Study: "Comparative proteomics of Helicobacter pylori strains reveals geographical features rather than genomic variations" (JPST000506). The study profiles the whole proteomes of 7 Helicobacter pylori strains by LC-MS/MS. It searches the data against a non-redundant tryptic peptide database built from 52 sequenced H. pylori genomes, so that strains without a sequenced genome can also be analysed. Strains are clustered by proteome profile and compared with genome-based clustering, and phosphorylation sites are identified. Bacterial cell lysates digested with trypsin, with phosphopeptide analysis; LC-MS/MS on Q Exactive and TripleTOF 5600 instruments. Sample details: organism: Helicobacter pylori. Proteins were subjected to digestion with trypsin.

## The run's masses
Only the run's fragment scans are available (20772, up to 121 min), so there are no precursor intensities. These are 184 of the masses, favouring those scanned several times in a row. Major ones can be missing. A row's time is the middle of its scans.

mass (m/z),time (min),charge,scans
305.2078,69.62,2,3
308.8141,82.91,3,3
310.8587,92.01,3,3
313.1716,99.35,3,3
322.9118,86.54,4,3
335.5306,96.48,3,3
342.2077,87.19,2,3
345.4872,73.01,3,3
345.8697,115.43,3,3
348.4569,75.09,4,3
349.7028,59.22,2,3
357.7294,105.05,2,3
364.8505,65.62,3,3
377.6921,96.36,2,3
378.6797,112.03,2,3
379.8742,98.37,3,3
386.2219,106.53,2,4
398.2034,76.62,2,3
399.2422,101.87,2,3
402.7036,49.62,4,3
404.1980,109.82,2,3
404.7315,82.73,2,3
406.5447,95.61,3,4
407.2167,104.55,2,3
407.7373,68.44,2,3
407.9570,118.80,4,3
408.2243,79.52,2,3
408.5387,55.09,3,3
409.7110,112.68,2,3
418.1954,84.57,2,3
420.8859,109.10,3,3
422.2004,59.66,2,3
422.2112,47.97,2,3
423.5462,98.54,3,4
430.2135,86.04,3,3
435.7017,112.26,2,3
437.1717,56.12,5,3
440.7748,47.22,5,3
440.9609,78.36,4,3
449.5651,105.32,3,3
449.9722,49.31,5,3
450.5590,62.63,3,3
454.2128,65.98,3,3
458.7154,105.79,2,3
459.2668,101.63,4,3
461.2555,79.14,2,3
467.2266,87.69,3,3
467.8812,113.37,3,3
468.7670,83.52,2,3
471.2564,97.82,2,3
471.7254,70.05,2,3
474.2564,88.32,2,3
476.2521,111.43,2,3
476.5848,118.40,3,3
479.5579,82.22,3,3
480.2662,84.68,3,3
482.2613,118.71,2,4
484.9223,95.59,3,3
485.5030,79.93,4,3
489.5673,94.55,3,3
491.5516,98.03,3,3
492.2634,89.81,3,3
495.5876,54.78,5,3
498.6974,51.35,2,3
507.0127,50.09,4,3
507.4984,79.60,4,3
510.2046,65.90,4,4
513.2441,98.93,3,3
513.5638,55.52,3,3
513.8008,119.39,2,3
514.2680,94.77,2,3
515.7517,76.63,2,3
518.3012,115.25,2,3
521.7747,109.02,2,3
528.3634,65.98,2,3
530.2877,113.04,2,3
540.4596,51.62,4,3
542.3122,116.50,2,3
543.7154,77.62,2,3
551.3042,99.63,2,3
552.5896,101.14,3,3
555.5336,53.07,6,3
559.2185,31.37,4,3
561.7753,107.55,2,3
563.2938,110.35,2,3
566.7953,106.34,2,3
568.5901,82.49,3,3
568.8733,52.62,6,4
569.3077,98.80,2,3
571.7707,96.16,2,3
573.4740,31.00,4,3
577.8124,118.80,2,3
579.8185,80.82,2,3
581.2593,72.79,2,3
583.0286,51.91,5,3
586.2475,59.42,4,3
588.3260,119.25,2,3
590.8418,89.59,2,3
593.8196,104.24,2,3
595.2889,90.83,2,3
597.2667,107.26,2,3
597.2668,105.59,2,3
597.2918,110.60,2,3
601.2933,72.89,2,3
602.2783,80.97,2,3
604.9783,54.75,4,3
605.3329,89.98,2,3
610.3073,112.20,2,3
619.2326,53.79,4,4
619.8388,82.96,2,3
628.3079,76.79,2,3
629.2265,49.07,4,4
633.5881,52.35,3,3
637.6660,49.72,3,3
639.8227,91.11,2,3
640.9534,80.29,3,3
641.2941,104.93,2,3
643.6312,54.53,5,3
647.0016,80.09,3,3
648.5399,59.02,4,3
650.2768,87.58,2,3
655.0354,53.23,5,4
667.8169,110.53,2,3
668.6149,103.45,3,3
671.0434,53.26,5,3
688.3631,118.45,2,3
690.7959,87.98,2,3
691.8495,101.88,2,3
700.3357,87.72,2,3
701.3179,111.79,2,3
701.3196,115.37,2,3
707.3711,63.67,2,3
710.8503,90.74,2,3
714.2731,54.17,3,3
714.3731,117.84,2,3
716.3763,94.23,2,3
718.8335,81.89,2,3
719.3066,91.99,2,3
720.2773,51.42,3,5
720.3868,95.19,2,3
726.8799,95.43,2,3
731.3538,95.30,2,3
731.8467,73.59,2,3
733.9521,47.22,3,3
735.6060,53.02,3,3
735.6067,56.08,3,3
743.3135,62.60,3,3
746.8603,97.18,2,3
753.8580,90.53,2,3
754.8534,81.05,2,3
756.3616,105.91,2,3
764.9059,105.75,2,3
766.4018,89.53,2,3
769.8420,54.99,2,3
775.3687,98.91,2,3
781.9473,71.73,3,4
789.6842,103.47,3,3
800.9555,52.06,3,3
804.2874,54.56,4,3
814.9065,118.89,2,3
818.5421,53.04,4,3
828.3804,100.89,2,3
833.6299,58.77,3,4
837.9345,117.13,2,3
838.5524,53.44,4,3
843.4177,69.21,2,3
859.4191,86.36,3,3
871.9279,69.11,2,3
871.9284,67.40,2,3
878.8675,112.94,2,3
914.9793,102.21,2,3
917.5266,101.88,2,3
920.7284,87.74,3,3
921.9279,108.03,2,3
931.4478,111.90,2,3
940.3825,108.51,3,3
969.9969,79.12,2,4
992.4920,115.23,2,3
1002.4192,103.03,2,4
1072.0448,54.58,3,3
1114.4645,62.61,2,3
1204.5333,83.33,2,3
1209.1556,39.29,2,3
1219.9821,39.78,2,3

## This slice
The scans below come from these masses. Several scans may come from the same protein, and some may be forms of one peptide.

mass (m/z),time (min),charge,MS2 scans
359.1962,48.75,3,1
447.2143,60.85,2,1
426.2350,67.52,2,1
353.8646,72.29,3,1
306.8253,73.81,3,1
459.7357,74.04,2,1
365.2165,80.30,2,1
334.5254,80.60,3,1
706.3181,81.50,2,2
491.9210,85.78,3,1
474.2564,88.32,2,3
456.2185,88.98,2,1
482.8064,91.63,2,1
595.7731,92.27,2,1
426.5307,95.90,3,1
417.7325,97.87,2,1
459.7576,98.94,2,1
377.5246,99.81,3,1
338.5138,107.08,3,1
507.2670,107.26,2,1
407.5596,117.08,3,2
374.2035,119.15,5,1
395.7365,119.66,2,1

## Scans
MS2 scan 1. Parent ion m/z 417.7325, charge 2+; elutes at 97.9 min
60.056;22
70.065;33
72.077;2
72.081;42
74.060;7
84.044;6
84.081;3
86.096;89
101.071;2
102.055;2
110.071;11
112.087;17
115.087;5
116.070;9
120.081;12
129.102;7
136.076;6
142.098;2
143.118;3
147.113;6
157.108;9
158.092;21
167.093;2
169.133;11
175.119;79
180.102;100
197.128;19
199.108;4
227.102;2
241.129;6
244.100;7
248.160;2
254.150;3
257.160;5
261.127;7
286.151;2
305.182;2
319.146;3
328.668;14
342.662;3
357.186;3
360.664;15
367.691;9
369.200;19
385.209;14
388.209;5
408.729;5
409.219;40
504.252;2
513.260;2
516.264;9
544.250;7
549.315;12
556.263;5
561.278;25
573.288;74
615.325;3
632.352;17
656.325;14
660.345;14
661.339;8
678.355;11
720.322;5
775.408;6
Peak assignments: y1 at 175.119; y5 at 549.315; y6 at 678.355; b2 at 286.151; b3 at 357.186; b4 at 504.252; b5 at 561.278; b6 at 660.345; y1-H2O at 157.108; y1-NH3 at 158.092; y2-NH3 at 257.160; b5-NH3 at 544.250; a6 at 632.352; precursor-H2O 2+ at 408.729; precursor-NH3 2+ at 409.219; immonium V at 72.081; immonium E-H2O at 84.044; immonium E at 102.055; immonium R-NH3 at 112.087; immonium F at 120.081
Matches:
1. REAFGVR - confident, 99%

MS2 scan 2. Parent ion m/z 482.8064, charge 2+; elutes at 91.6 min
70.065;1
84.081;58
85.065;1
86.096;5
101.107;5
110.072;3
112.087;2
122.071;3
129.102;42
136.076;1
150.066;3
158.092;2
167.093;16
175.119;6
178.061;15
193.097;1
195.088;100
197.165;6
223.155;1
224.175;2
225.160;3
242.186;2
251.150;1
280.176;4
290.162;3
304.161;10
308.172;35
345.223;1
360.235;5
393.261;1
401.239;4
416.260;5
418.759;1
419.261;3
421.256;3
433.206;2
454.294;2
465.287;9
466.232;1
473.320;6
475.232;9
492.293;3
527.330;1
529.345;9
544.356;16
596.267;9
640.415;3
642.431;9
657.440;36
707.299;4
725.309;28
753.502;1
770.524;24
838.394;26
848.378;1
Peak assignments: y3 at 360.235; y4 at 473.320; y5 at 544.356; y6 at 657.440; y7 at 770.524; y8 2+ at 454.294; b2 at 195.088; b3 at 308.172; b4 at 421.256; b5 at 492.293; y1-H2O at 129.102; y5-NH3 at 527.330; y6-NH3 at 640.415; y7-NH3 at 753.502; b3-H2O at 290.162; b8-NH3 2+ at 401.239; a2 at 167.093; a3 at 280.176; a4 at 393.261; int HI-CO at 223.155; int HI at 251.150; immonium K-NH3 at 84.081; immonium L/I at 86.096; immonium K at 101.107; immonium H at 110.072; immonium R-NH3 at 112.087
Matches:
1. GHIIAIGRK - confident, 99%

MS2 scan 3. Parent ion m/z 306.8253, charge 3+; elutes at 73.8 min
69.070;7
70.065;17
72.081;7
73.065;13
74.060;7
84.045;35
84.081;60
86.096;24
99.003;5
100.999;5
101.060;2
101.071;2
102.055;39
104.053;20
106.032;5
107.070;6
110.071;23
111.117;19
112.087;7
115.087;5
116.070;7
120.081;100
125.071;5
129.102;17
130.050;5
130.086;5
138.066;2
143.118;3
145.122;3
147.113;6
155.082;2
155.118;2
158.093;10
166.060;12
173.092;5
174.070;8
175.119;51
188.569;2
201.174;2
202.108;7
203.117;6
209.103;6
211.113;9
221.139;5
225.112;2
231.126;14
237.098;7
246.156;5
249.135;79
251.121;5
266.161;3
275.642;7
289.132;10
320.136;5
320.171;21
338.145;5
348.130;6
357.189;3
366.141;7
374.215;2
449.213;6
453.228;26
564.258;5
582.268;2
Peak assignments: y1 at 175.119; y3 at 453.228; y4 at 582.268; b2 at 266.161; y1-NH3 at 158.093; y2-NH3 at 289.132; y4-H2O at 564.258; b2-NH3 at 249.135; b2-NH3 2+ at 125.071; b3-NH3 at 320.171; b4-NH3 at 449.213; b4-NH3 2+ at 225.112; int HA at 209.103; int HAE-H2O at 320.136; int HAE at 338.145; immonium E-H2O at 84.045; immonium K-NH3 at 84.081; immonium E at 102.055; immonium M at 104.053; immonium H at 110.071; immonium R-NH3 at 112.087; immonium F at 120.081
Matches:
1. KHAEFMR - probable, 90%

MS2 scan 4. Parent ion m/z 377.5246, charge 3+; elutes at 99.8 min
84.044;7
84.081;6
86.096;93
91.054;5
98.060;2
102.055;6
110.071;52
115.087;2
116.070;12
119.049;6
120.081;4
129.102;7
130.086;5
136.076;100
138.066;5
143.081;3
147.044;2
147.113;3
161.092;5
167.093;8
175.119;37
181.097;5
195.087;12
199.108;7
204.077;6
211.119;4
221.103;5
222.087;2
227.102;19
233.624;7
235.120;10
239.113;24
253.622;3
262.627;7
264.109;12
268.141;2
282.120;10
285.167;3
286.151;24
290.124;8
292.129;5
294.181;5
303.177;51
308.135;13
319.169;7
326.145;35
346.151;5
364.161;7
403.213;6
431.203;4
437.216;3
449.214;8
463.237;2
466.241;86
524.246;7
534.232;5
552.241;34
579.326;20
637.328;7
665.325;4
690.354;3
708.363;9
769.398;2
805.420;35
Peak assignments: y1 at 175.119; y2 at 303.177; y3 at 466.241; y3 2+ at 233.624; y4 at 579.326; y5 at 708.363; y6 at 805.420; y6 2+ at 403.213; b3 at 326.145; b5 at 552.241; b6 at 665.325; y2-H2O at 285.167; y2-NH3 at 286.151; y3-NH3 at 449.214; y5-H2O at 690.354; b3-H2O at 308.135; b5-H2O at 534.232; a2 at 161.092; a5 at 524.246; a6 at 637.328; int PE-CO at 199.108; int TH-CO at 211.119; int TH-H2O at 221.103; int PE at 227.102; int HP at 235.120; int TH at 239.113; int YQ at 292.129; int HPE-H2O at 346.151; int HPE at 364.161; immonium E-H2O at 84.044; immonium L/I at 86.096; immonium E at 102.055; immonium H at 110.071; immonium Y at 136.076
Matches:
1. STHPEIYQR - confident, 99%

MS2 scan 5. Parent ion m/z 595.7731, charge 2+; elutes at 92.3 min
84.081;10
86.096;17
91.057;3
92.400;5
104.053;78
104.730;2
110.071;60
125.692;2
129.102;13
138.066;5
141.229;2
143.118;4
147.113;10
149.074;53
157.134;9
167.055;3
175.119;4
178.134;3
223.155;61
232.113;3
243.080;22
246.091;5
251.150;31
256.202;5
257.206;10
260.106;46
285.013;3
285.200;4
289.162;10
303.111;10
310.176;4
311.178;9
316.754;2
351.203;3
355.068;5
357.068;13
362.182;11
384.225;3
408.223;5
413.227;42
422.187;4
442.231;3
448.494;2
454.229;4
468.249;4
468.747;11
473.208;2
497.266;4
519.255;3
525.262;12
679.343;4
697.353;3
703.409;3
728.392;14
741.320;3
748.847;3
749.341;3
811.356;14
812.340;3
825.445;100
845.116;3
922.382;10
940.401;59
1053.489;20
Peak assignments: y1 at 175.119; y2 at 289.162; y4 at 519.255; y6 at 811.356; y7 at 940.401; y8 at 1053.489; b2 at 251.150; y7-H2O at 922.382; b3-H2O at 362.182; a2 at 223.155; immonium L/I at 86.096; immonium H at 110.071
Matches:
1. HIEYETENR - confident, 99%

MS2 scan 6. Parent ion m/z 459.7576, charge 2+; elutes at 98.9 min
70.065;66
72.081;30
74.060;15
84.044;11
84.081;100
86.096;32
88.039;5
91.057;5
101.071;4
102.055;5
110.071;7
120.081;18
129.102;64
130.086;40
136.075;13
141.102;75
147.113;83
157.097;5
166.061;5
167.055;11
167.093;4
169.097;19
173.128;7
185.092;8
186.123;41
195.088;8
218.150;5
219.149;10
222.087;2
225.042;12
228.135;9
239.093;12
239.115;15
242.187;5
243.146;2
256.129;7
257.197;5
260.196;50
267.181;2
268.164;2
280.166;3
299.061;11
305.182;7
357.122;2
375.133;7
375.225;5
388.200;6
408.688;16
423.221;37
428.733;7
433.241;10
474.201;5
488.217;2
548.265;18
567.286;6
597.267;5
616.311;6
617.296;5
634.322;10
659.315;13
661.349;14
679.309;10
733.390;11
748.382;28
Peak assignments: y1 at 147.113; y2 at 260.196; y3 at 375.225; y5 at 634.322; y6 at 733.390; b1 at 186.123; b5 at 659.315; y1-H2O at 129.102; y1-NH3 at 130.086; y2-H2O at 242.187; y5-H2O at 616.311; y5-NH3 at 617.296; b2-H2O at 267.181; b2-NH3 at 268.164; a2 at 257.197; int QMD at 375.133; int VQMD at 474.201; int QMDI at 488.217; immonium V at 72.081; immonium Q-NH3 at 84.044; immonium K-NH3 at 84.081; immonium L/I at 86.096; immonium D at 88.039; immonium Q at 101.071
Matches:
1. (cam)-KVQMDIK - likely, 65%
2. K(cam)VQMDIK - unlikely, 25%
The peaks do not settle the modification site.

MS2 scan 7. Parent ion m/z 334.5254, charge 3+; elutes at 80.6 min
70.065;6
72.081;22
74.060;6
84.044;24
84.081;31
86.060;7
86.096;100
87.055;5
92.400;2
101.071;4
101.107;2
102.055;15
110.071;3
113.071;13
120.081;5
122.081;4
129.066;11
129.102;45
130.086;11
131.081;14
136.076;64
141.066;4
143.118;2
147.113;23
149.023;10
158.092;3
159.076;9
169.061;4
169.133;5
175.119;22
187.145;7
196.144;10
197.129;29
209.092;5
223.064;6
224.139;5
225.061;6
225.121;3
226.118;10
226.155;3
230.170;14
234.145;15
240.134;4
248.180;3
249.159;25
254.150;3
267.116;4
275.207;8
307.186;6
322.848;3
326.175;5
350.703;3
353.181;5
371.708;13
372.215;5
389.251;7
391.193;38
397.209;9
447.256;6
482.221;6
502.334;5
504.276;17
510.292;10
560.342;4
Peak assignments: y1 at 147.113; y1 2+ at 74.060; y2 at 275.207; y3 at 389.251; y4 at 502.334; y1-H2O at 129.102; y1-NH3 at 130.086; y5-H2O 2+ at 307.186; y6-H2O 2+ at 371.708; b2-H2O at 224.139; b2-NH3 at 225.121; b3-H2O at 353.181; b4-H2O at 482.221; a1 at 101.071; immonium E-H2O at 84.044; immonium K-NH3 at 84.081; immonium L/I at 86.096; immonium N at 87.055; immonium K at 101.107; immonium E at 102.055
Matches:
1. QIEELNKK - likely, 75%

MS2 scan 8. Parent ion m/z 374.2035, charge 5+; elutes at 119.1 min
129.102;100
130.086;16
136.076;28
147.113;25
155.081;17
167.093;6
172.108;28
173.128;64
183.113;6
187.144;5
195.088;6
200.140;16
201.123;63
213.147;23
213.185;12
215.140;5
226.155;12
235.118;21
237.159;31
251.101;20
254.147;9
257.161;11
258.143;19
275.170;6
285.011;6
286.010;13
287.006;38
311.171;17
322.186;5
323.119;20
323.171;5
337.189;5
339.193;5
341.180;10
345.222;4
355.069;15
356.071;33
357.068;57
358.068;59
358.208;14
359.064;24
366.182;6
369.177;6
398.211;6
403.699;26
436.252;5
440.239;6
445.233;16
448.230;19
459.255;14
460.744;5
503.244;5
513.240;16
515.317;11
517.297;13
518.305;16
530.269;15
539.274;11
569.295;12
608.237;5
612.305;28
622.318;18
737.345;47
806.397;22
Peak assignments: y1 at 147.113; y3 at 398.211; y4 at 513.240; y5 at 612.305; y7 at 806.397; y7 2+ at 403.699; y10 2+ at 539.274; b6 2+ at 339.193; y1-H2O at 129.102; y1-NH3 at 130.086; y6-H2O 2+ at 366.182; y10-H2O 2+ at 530.269
Matches:
1. TKPHVNIGTIGHVDH(cam)GK - possible, 40%

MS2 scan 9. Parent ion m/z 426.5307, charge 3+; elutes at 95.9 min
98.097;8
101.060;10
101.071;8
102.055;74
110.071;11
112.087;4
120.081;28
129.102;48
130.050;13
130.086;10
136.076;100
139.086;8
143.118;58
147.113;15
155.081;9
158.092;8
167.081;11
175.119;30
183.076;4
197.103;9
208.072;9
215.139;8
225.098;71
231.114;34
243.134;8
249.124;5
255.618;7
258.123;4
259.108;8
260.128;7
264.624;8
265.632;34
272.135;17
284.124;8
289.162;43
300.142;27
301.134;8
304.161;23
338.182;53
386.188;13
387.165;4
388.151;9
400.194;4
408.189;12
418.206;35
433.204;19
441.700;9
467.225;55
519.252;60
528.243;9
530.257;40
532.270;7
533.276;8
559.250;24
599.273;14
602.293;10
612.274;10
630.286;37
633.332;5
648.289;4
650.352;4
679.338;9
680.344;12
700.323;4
Compared with scan 5, this peptide measures about 87.04 Da heavier. The peaks in common include scan 5's y1, y2 and y4. Moved by the same mass: that scan's b2 to 338.182 (b3 here).
Peak assignments: y1 at 175.119; y2 at 289.162; y3 at 418.206; y4 at 519.252; y4 2+ at 260.128; y5 at 648.289; b2 at 225.098; b3 at 338.182; b4 at 467.225; b5 at 630.286; y1-NH3 at 158.092; y2-NH3 at 272.135; y3-H2O at 400.194; b5-H2O at 612.274; a2 at 197.103; a5 at 602.293; int IE-CO at 215.139; int IE at 243.134; immonium E at 102.055; immonium H at 110.071; immonium R-NH3 at 112.087; immonium Y at 136.076
Matches:
1. SHIEYETENR - confident, 99%

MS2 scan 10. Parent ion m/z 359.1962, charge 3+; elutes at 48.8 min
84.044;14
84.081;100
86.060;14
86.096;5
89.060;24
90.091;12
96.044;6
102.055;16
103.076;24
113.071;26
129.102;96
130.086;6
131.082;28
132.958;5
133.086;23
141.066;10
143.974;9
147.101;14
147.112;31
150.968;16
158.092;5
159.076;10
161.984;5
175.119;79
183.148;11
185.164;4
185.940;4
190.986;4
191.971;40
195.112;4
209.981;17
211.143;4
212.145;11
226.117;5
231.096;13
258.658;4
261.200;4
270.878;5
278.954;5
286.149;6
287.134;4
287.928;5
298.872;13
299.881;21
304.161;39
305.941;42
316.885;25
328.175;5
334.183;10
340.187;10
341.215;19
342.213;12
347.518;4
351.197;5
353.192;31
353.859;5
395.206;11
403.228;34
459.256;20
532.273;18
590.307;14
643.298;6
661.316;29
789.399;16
Peak assignments: y1 at 175.119; y2 at 304.161; y3 at 403.228; y4 at 532.273; y5 at 661.316; y6 at 789.399; y6 2+ at 395.206; y7 2+ at 459.256; y8 3+ at 340.187; b2 at 159.076; y1-NH3 at 158.092; y2-H2O at 286.149; y2-NH3 at 287.134; y5-H2O at 643.298; b2-H2O at 141.066; b6-H2O 2+ at 328.175; a2 at 131.082; precursor-H2O 3+ at 353.192; immonium E-H2O at 84.044; immonium K-NH3 at 84.081; immonium E at 102.055
Matches:
1. GTKKEEVER - confident, 99%

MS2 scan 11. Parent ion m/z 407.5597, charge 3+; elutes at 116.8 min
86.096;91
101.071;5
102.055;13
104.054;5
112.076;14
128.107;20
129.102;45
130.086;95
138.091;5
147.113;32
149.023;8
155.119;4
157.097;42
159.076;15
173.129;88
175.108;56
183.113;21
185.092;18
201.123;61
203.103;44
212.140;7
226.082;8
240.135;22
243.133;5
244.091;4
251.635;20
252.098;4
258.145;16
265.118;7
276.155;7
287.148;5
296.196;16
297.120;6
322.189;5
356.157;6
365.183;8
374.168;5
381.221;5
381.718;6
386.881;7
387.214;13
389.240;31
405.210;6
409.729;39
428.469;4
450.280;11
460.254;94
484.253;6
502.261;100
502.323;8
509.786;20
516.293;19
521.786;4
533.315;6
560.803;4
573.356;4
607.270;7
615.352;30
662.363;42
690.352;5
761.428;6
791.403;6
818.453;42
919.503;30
Peak assignments: y1 at 147.113; y4 at 533.315; y5 at 662.363; y6 at 761.428; y6 2+ at 381.221; y7 at 818.453; y7 2+ at 409.729; y8 at 919.503; y8 2+ at 460.254; y9 2+ at 509.786; b2 at 203.103; y1-H2O at 129.102; y1-NH3 at 130.086; y4-NH3 at 516.293; b2-H2O at 185.092; a2 at 175.108; int VTG-H2O at 240.135; int VTG at 258.145; int MVR at 387.214; immonium E at 102.055; immonium M at 104.054
Matches:
1. TTVTGVEMVRK - confident, 99%

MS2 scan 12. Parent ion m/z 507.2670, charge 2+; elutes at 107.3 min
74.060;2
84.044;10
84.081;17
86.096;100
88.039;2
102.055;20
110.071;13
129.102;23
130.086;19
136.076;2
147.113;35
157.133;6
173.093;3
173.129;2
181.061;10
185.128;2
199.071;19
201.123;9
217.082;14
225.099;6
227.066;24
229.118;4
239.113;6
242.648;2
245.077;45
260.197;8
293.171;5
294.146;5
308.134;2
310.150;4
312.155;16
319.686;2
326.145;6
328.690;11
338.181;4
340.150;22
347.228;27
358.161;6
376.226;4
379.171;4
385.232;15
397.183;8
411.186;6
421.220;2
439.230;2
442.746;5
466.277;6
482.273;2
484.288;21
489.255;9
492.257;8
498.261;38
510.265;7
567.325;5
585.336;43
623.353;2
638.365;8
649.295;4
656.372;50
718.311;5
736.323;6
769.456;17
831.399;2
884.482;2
Peak assignments: y1 at 147.113; y2 at 260.197; y3 at 347.228; y4 at 484.288; y4 2+ at 242.648; y5 at 585.336; y5 2+ at 293.171; y6 at 656.372; y6 2+ at 328.690; y7 at 769.456; y7 2+ at 385.232; y8 at 884.482; y8 2+ at 442.746; b2 at 245.077; b3 at 358.161; y1-H2O at 129.102; y1-NH3 at 130.086; y4-H2O at 466.277; y5-H2O at 567.325; y6-H2O at 638.365; y6-H2O 2+ at 319.686; y7-H2O 2+ at 376.226; b2-H2O at 227.066; b3-H2O at 340.150; b4-H2O at 411.186; b6-H2O at 649.295; b7-H2O at 736.323; a1 at 102.055; a2 at 217.082; precursor-H2O 2+ at 498.261; int LA-CO at 157.133; int AT at 173.093; int SL-CO at 173.129; int LA at 185.128; int SL at 201.123; int HS at 225.099; int DL at 229.118; int TH at 239.113; int THS-H2O at 308.134; int ATH at 310.150; int THS at 326.145; int HSL at 338.181; int ATHS at 397.183; int THSL at 439.230; immonium T at 74.060; immonium E-H2O at 84.044; immonium K-NH3 at 84.081; immonium L/I at 86.096; immonium D at 88.039; immonium H at 110.071
Matches:
1. EDLATHSLK - confident, 99%

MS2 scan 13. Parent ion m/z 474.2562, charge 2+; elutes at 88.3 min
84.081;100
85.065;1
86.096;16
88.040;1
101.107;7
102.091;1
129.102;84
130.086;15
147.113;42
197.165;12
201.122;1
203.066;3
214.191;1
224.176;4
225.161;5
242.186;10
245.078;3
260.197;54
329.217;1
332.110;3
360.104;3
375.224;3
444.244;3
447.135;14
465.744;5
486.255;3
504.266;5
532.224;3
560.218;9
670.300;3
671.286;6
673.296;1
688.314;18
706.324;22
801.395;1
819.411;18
Peak assignments: y1 at 147.113; y2 at 260.197; y3 at 375.224; y4 at 504.266; y6 at 706.324; y7 at 819.411; b2 at 242.186; b3 at 329.217; b4 at 444.244; b6 at 688.314; b7 at 801.395; y1-H2O at 129.102; y1-NH3 at 130.086; y4-H2O at 486.255; b2-H2O at 224.176; b2-NH3 at 225.161; b6-H2O at 670.300; b6-NH3 at 671.286; a1 at 101.107; a2 at 214.191; precursor-NH3 2+ at 465.744; int LS at 201.122; int SD at 203.066; int DE at 245.078; int SDE at 332.110; int DED at 360.104; int SDED at 447.135; immonium K-NH3 at 84.081; immonium L/I at 86.096; immonium D at 88.040
Matches:
1. KLSDEDIK - confident, 99%

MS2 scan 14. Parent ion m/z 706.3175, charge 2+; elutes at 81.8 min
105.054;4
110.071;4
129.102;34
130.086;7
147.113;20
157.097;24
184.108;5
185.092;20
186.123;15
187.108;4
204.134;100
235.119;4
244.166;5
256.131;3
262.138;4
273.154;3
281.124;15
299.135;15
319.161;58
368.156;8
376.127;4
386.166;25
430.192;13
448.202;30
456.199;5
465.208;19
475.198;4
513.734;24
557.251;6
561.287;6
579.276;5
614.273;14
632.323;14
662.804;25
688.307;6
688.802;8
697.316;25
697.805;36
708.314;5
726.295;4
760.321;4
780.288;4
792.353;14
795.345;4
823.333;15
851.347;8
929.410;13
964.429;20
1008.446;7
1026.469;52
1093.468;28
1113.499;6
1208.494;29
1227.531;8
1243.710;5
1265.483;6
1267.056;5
Peak assignments: y1 at 147.113; y2 at 204.134; y3 at 319.161; y4 at 448.202; y5 at 561.287; y6 at 632.323; y7 at 792.353; y8 at 929.410; y8 2+ at 465.208; y9 at 1026.469; y9 2+ at 513.734; y10 at 1113.499; y10 2+ at 557.251; y11 at 1227.531; y11 2+ at 614.273; y12 2+ at 662.804; b2 at 185.092; b3 at 299.135; b4 at 386.166; b8 at 851.347; b9 at 964.429; b10 at 1093.468; b11 at 1208.494; y1-H2O at 129.102; y1-NH3 at 130.086; y2-H2O at 186.123; y2-NH3 at 187.108; y4-H2O at 430.192; y8-H2O 2+ at 456.199; y9-H2O at 1008.446; b3-H2O at 281.124; b4-H2O at 368.156; a2 at 157.097; precursor-H2O 2+ at 697.316; precursor-NH3 2+ at 697.805; int PH at 235.119; int PHC(cam)AIE at 708.314; immonium H at 110.071
Matches:
1. SPNSPHC(cam)AIES(fo)GK - probable, 90%

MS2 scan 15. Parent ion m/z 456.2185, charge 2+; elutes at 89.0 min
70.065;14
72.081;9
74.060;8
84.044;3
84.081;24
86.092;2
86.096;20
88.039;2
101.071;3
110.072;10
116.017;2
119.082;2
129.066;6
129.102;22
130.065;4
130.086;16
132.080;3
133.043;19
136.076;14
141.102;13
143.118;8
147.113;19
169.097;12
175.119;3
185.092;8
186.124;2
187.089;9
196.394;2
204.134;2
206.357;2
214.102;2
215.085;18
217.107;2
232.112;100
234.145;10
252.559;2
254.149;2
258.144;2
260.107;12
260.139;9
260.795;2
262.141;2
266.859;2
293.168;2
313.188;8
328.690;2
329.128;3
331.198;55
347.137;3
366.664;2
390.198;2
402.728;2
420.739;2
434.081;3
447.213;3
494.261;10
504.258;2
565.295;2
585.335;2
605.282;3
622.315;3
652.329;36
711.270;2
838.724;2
Peak assignments: y1 at 147.113; y2 at 234.145; y3 at 331.198; y4 at 494.261; y5 at 565.295; y6 at 652.329; b2 at 260.107; b3 at 347.137; y1-H2O at 129.102; y1-NH3 at 130.086; y3-H2O at 313.188; b3-H2O at 329.128; a1 at 133.043; a2 at 232.112; precursor-H2O 2+ at 447.213; int PS at 185.092; int VSA at 258.144; immonium P at 70.065; immonium V at 72.081; immonium K-NH3 at 84.081; immonium Y at 136.076
Matches:
1. C(cam)VSAYPSK - confident, 99%

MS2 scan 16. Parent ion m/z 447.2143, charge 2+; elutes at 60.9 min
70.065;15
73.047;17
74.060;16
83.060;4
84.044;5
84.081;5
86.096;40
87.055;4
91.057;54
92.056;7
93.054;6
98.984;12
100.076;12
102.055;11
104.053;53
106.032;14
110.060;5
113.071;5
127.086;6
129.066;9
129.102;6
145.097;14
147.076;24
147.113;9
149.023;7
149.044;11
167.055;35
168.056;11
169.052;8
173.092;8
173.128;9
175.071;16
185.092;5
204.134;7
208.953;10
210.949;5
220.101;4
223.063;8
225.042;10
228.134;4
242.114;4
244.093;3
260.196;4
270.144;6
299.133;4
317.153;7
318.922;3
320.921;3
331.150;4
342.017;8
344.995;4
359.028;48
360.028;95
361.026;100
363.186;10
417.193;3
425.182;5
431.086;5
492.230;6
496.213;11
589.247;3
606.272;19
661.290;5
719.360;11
Peak assignments: y1 at 147.113; y3 at 363.186; y4 at 492.230; y5 at 606.272; y6 at 719.360; b2 at 175.071; y1-H2O at 129.102; y5-NH3 at 589.247; b3-H2O at 270.144; a2 at 147.076; immonium E-H2O at 84.044; immonium K-NH3 at 84.081; immonium L/I at 86.096; immonium N at 87.055; immonium E at 102.055
Matches:
1. SSLNESEK - confident, 99%

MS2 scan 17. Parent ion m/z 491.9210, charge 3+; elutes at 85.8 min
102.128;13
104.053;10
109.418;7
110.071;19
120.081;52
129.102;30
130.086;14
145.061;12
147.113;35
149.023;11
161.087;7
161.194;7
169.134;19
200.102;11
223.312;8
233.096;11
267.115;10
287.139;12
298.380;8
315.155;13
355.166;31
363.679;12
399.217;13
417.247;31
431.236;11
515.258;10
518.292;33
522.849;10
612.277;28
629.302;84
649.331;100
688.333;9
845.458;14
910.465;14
Peak assignments: y1 at 147.113; y4 at 417.247; y5 at 518.292; y6 at 649.331; y8 at 845.458; b5 at 515.258; b6 at 629.302; b6 2+ at 315.155; b7 2+ at 363.679; y1-H2O at 129.102; y1-NH3 at 130.086; b6-NH3 at 612.277; b7-NH3 2+ at 355.166; int AQ at 200.102; int MT at 233.096; immonium M at 104.053
Matches:
1. NGTNKNPVMTAQAK - confident, 98%

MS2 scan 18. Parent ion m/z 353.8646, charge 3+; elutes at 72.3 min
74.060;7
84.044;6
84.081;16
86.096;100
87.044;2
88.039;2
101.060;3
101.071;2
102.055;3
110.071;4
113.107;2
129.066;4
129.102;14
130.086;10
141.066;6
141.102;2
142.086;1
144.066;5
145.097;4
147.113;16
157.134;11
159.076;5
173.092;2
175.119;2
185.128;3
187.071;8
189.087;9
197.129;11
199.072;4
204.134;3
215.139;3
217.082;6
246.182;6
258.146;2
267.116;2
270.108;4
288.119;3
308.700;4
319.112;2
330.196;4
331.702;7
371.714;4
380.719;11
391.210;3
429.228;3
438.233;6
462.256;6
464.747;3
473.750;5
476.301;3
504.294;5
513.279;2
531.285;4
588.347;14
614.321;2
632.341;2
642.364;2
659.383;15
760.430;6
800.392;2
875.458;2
Peak assignments: y1 at 147.113; y1 2+ at 74.060; y5 at 588.347; y6 at 659.383; y6 2+ at 330.196; y7 at 760.430; y7 2+ at 380.719; y8 at 875.458; y8 2+ at 438.233; y9 2+ at 473.750; b2 at 185.128; y1-H2O at 129.102; y1-NH3 at 130.086; y2-H2O at 258.146; y7-H2O 2+ at 371.714; y8-H2O 2+ at 429.228; y9-H2O 2+ at 464.747; a2 at 157.134; int AG-CO at 101.071; int AG at 129.066; int TA-CO at 145.097; int AD-CO at 159.076; int TA at 173.092; int AD at 187.071; int DT-CO at 189.087; int DT-H2O at 199.072; int DT at 217.082; int ADT-H2O at 270.108; int ADT at 288.119; immonium E-H2O at 84.044; immonium K-NH3 at 84.081; immonium L/I at 86.096; immonium D at 88.039; immonium E at 102.055
Matches:
1. IADTAGRVEK - confident, 99%

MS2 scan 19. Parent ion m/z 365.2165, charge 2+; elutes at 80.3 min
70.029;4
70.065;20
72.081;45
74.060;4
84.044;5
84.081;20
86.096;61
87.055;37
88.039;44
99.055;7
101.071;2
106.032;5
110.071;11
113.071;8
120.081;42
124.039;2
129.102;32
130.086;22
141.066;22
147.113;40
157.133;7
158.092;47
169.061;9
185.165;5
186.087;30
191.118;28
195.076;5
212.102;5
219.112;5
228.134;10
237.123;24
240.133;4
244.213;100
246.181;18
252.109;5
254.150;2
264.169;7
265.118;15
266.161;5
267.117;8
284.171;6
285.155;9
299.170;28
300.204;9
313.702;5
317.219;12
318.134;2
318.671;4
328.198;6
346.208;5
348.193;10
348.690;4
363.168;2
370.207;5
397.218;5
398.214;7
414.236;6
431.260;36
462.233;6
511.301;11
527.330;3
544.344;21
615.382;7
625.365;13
Peak assignments: y1 at 147.113; y2 at 246.181; y3 at 317.219; y4 at 431.260; y5 at 544.344; y6 at 615.382; b2 at 186.087; b3 at 299.170; y1-H2O at 129.102; y1-NH3 at 130.086; y4-NH3 at 414.236; b2-NH3 at 169.061; a1 at 87.055; a2 at 158.092; int IN at 228.134; int NAV at 285.155; int AINA at 370.207; immonium V at 72.081; immonium K-NH3 at 84.081; immonium L/I at 86.096
Matches:
1. NAINAVK - probable, 85%
2. NALNAVK - unlikely, 15%
These differ only by I and L, which have the same mass.

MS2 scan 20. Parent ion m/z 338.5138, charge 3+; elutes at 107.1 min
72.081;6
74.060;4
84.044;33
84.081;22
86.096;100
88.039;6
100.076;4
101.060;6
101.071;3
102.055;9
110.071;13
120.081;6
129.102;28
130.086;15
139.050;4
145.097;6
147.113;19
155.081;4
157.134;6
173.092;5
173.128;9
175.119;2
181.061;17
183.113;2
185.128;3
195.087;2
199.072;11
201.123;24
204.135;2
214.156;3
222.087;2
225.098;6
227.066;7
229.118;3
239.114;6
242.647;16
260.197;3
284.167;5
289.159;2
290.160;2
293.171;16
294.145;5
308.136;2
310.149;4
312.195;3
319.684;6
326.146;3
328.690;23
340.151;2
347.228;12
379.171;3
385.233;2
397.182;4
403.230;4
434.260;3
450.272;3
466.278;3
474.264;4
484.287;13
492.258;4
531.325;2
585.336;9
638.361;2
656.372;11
The same neutral mass as scan 12, in a different charge state and at about the same time. Recurring here: scan 12's y3, y4, y4 2+, y5, y5 2+, y6, y6 2+ and y7 2+.
Peak assignments: y1 at 147.113; y1 2+ at 74.060; y2 at 260.197; y3 at 347.228; y4 at 484.287; y4 2+ at 242.647; y5 at 585.336; y5 2+ at 293.171; y6 at 656.372; y6 2+ at 328.690; y7 2+ at 385.233; y1-H2O at 129.102; y1-NH3 at 130.086; y4-H2O at 466.278; y5-H2O 2+ at 284.167; y6-H2O at 638.361; y6-H2O 2+ at 319.684; b2-H2O at 227.066; b3-H2O at 340.151; a1 at 102.055; int AT-CO at 145.097; int AT-H2O at 155.081; int LA-CO at 157.134; int AT at 173.092; int SL-CO at 173.128; int SL-H2O at 183.113; int LA at 185.128; int SL at 201.123; int HS at 225.098; int DL at 229.118; int TH at 239.114; int THS-H2O at 308.136; int ATH at 310.149; int THS at 326.146; int ATHS at 397.182; immonium E-H2O at 84.044; immonium K-NH3 at 84.081; immonium L/I at 86.096; immonium D at 88.039; immonium H at 110.071
Matches:
1. EDLATHSLK - confident, 99%

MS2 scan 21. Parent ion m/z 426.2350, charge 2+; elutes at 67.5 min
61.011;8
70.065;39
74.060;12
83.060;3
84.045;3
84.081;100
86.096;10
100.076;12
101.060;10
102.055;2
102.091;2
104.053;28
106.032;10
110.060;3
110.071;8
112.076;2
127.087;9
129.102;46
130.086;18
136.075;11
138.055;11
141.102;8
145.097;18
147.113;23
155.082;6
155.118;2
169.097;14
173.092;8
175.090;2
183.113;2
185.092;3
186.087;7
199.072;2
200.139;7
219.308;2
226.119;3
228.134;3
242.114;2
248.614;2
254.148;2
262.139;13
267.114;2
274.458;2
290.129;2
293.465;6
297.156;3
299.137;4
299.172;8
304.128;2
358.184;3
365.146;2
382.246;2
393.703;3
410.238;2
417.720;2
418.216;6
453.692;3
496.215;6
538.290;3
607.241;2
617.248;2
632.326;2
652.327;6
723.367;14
Peak assignments: y1 at 147.113; y2 at 262.139; y4 at 538.290; y5 at 652.327; y6 at 723.367; b2 at 200.139; y1-H2O at 129.102; y1-NH3 at 130.086; b2-NH3 at 183.113; b3-NH3 at 297.156; b4-NH3 at 410.238; precursor-NH3 2+ at 417.720; int ANL at 299.172; immonium K-NH3 at 84.081; immonium L/I at 86.096; immonium Y at 136.075
Matches:
1. KANLYDK - confident, 98%

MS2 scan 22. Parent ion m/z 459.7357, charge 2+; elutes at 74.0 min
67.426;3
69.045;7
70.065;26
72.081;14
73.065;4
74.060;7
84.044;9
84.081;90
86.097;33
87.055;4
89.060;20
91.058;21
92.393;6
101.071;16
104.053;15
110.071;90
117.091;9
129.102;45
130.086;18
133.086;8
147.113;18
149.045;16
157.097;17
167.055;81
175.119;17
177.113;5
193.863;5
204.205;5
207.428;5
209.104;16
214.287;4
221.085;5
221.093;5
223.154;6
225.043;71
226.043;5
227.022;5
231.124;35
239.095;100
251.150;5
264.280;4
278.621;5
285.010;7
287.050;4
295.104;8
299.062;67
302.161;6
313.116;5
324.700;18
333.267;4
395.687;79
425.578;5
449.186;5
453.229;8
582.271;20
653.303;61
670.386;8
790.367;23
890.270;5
The same neutral mass as scan 3, at another charge and at about the same time. The peaks in common include that scan's y1, y3 and y4.
Peak assignments: y1 at 175.119; y3 at 453.229; y4 at 582.271; y5 at 653.303; y6 at 790.367; y6 2+ at 395.687; immonium E-H2O at 84.044; immonium K-NH3 at 84.081; immonium M at 104.053; immonium H at 110.071
Matches:
1. KHAEFMR - confident, 98%

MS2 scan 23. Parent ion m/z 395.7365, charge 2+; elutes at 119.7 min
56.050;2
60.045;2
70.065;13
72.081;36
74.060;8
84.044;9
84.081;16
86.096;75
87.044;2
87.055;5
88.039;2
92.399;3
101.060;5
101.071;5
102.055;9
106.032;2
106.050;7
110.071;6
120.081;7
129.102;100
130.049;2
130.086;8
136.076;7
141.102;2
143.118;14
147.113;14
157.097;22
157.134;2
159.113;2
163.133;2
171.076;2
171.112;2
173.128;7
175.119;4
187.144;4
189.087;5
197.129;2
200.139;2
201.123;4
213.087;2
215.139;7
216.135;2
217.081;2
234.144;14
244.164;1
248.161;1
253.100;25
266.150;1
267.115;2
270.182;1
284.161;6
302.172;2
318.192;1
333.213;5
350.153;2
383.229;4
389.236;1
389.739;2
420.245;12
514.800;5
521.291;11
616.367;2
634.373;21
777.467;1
Peak assignments: y1 at 147.113; y2 at 234.144; y3 at 333.213; y4 at 420.245; y5 at 521.291; y6 at 634.373; b2 at 157.097; b3 at 270.182; y1-NH3 at 130.086; y2-H2O at 216.135; y6-H2O at 616.367; a2 at 129.102; int TS-H2O at 171.076; int LT-CO at 187.144; int TS at 189.087; int LT-H2O at 197.129; int LT at 215.139; int LTS-H2O at 284.161; int LTS at 302.172; immonium S at 60.045; immonium V at 72.081; immonium T at 74.060; immonium K-NH3 at 84.081; immonium L/I at 86.096
Matches:
1. GVLTSVSK - probable, 95%

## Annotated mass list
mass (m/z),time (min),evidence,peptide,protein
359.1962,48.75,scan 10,GTKKEEVER,tuf
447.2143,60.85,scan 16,SSLNESEK,Phospholipid-binding protein (A0ABD6QYD4)
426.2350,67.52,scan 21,KANLYDK,guaA
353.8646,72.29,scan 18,IADTAGRVEK,rpmE
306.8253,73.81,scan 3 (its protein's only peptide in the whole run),KHAEFMR,nuoB (rests on one peptide)
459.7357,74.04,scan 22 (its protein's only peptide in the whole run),KHAEFMR,nuoB (rests on one peptide)
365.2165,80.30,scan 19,NAINAVK,flgE
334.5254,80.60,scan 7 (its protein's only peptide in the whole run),QIEELNKK (uncertain),"Sodium:calcium antiporter (A0AB36S3F7), if the peptide is right (rests on one peptide)"
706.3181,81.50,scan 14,SPNSPHC(cam)AIES(fo)GK,a variant or close relative of guaA
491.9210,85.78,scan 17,NGTNKNPVMTAQAK,Cytochrome C biogenesis protein CcmH (A0A1A9HF57)
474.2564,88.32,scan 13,KLSDEDIK,Cytochrome C biogenesis protein CcmH (A0A1A9HF57) (or a close relative)
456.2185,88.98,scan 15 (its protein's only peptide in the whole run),C(cam)VSAYPSK,Pseudaminic acid synthase (A0A2A6XFA1) (rests on one peptide)
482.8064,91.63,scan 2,GHIIAIGRK,a variant or close relative of Phospholipid-binding protein (A0ABD6QYD4)
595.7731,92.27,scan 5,HIEYETENR,tuf
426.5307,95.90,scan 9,SHIEYETENR,tuf
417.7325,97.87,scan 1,REAFGVR,Lipid A biosynthesis lauroyl acyltransferase (A0ABD7CBL6)
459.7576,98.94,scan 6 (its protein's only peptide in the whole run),(cam)-KVQMDIK (site uncertain),rpsM (rests on one peptide)
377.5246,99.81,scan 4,STHPEIYQR,Lipid A biosynthesis lauroyl acyltransferase (A0ABD7CBL6)
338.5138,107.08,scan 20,EDLATHSLK,mnmA
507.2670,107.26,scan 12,EDLATHSLK,mnmA
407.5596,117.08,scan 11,TTVTGVEMVRK,a variant or close relative of tuf
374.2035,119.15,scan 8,TKPHVNIGTIGHVDH(cam)GK (only a guess),"tuf, if the peptide is right"
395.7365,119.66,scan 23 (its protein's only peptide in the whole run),GVLTSVSK,Amino acid ABC transporter permease (A0AAW9KR38) (rests on one peptide)

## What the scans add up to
- Scans 1 and 4: 2 peptides of Lipid A biosynthesis lauroyl acyltransferase (HGK51_01440, A0ABD7CBL6). These scans cover residues 187-193 and 320-328 of its 328 residues.
- Scans 2 and 16: 2 peptides of Phospholipid-binding protein (B0X56_02360, A0ABD6QYD4) or of its close relatives.
- Scans 5, 9, 10 and 11: 4 peptides of Elongation factor Tu (tuf, P56003) or of its close relatives. Scan 8 may belong here too.
- Scans 13 and 17: 2 peptides of Cytochrome C biogenesis protein CcmH (AA977_05705, A0A1A9HF57). These scans cover residues 65-86 of its 96 residues. 1 of the peptides could also come from a close relative.
- Scans 14 and 21: 2 peptides of GMP synthase [glutamine-hydrolyzing] (guaA, A0ABD7CDR7) or of its close relatives.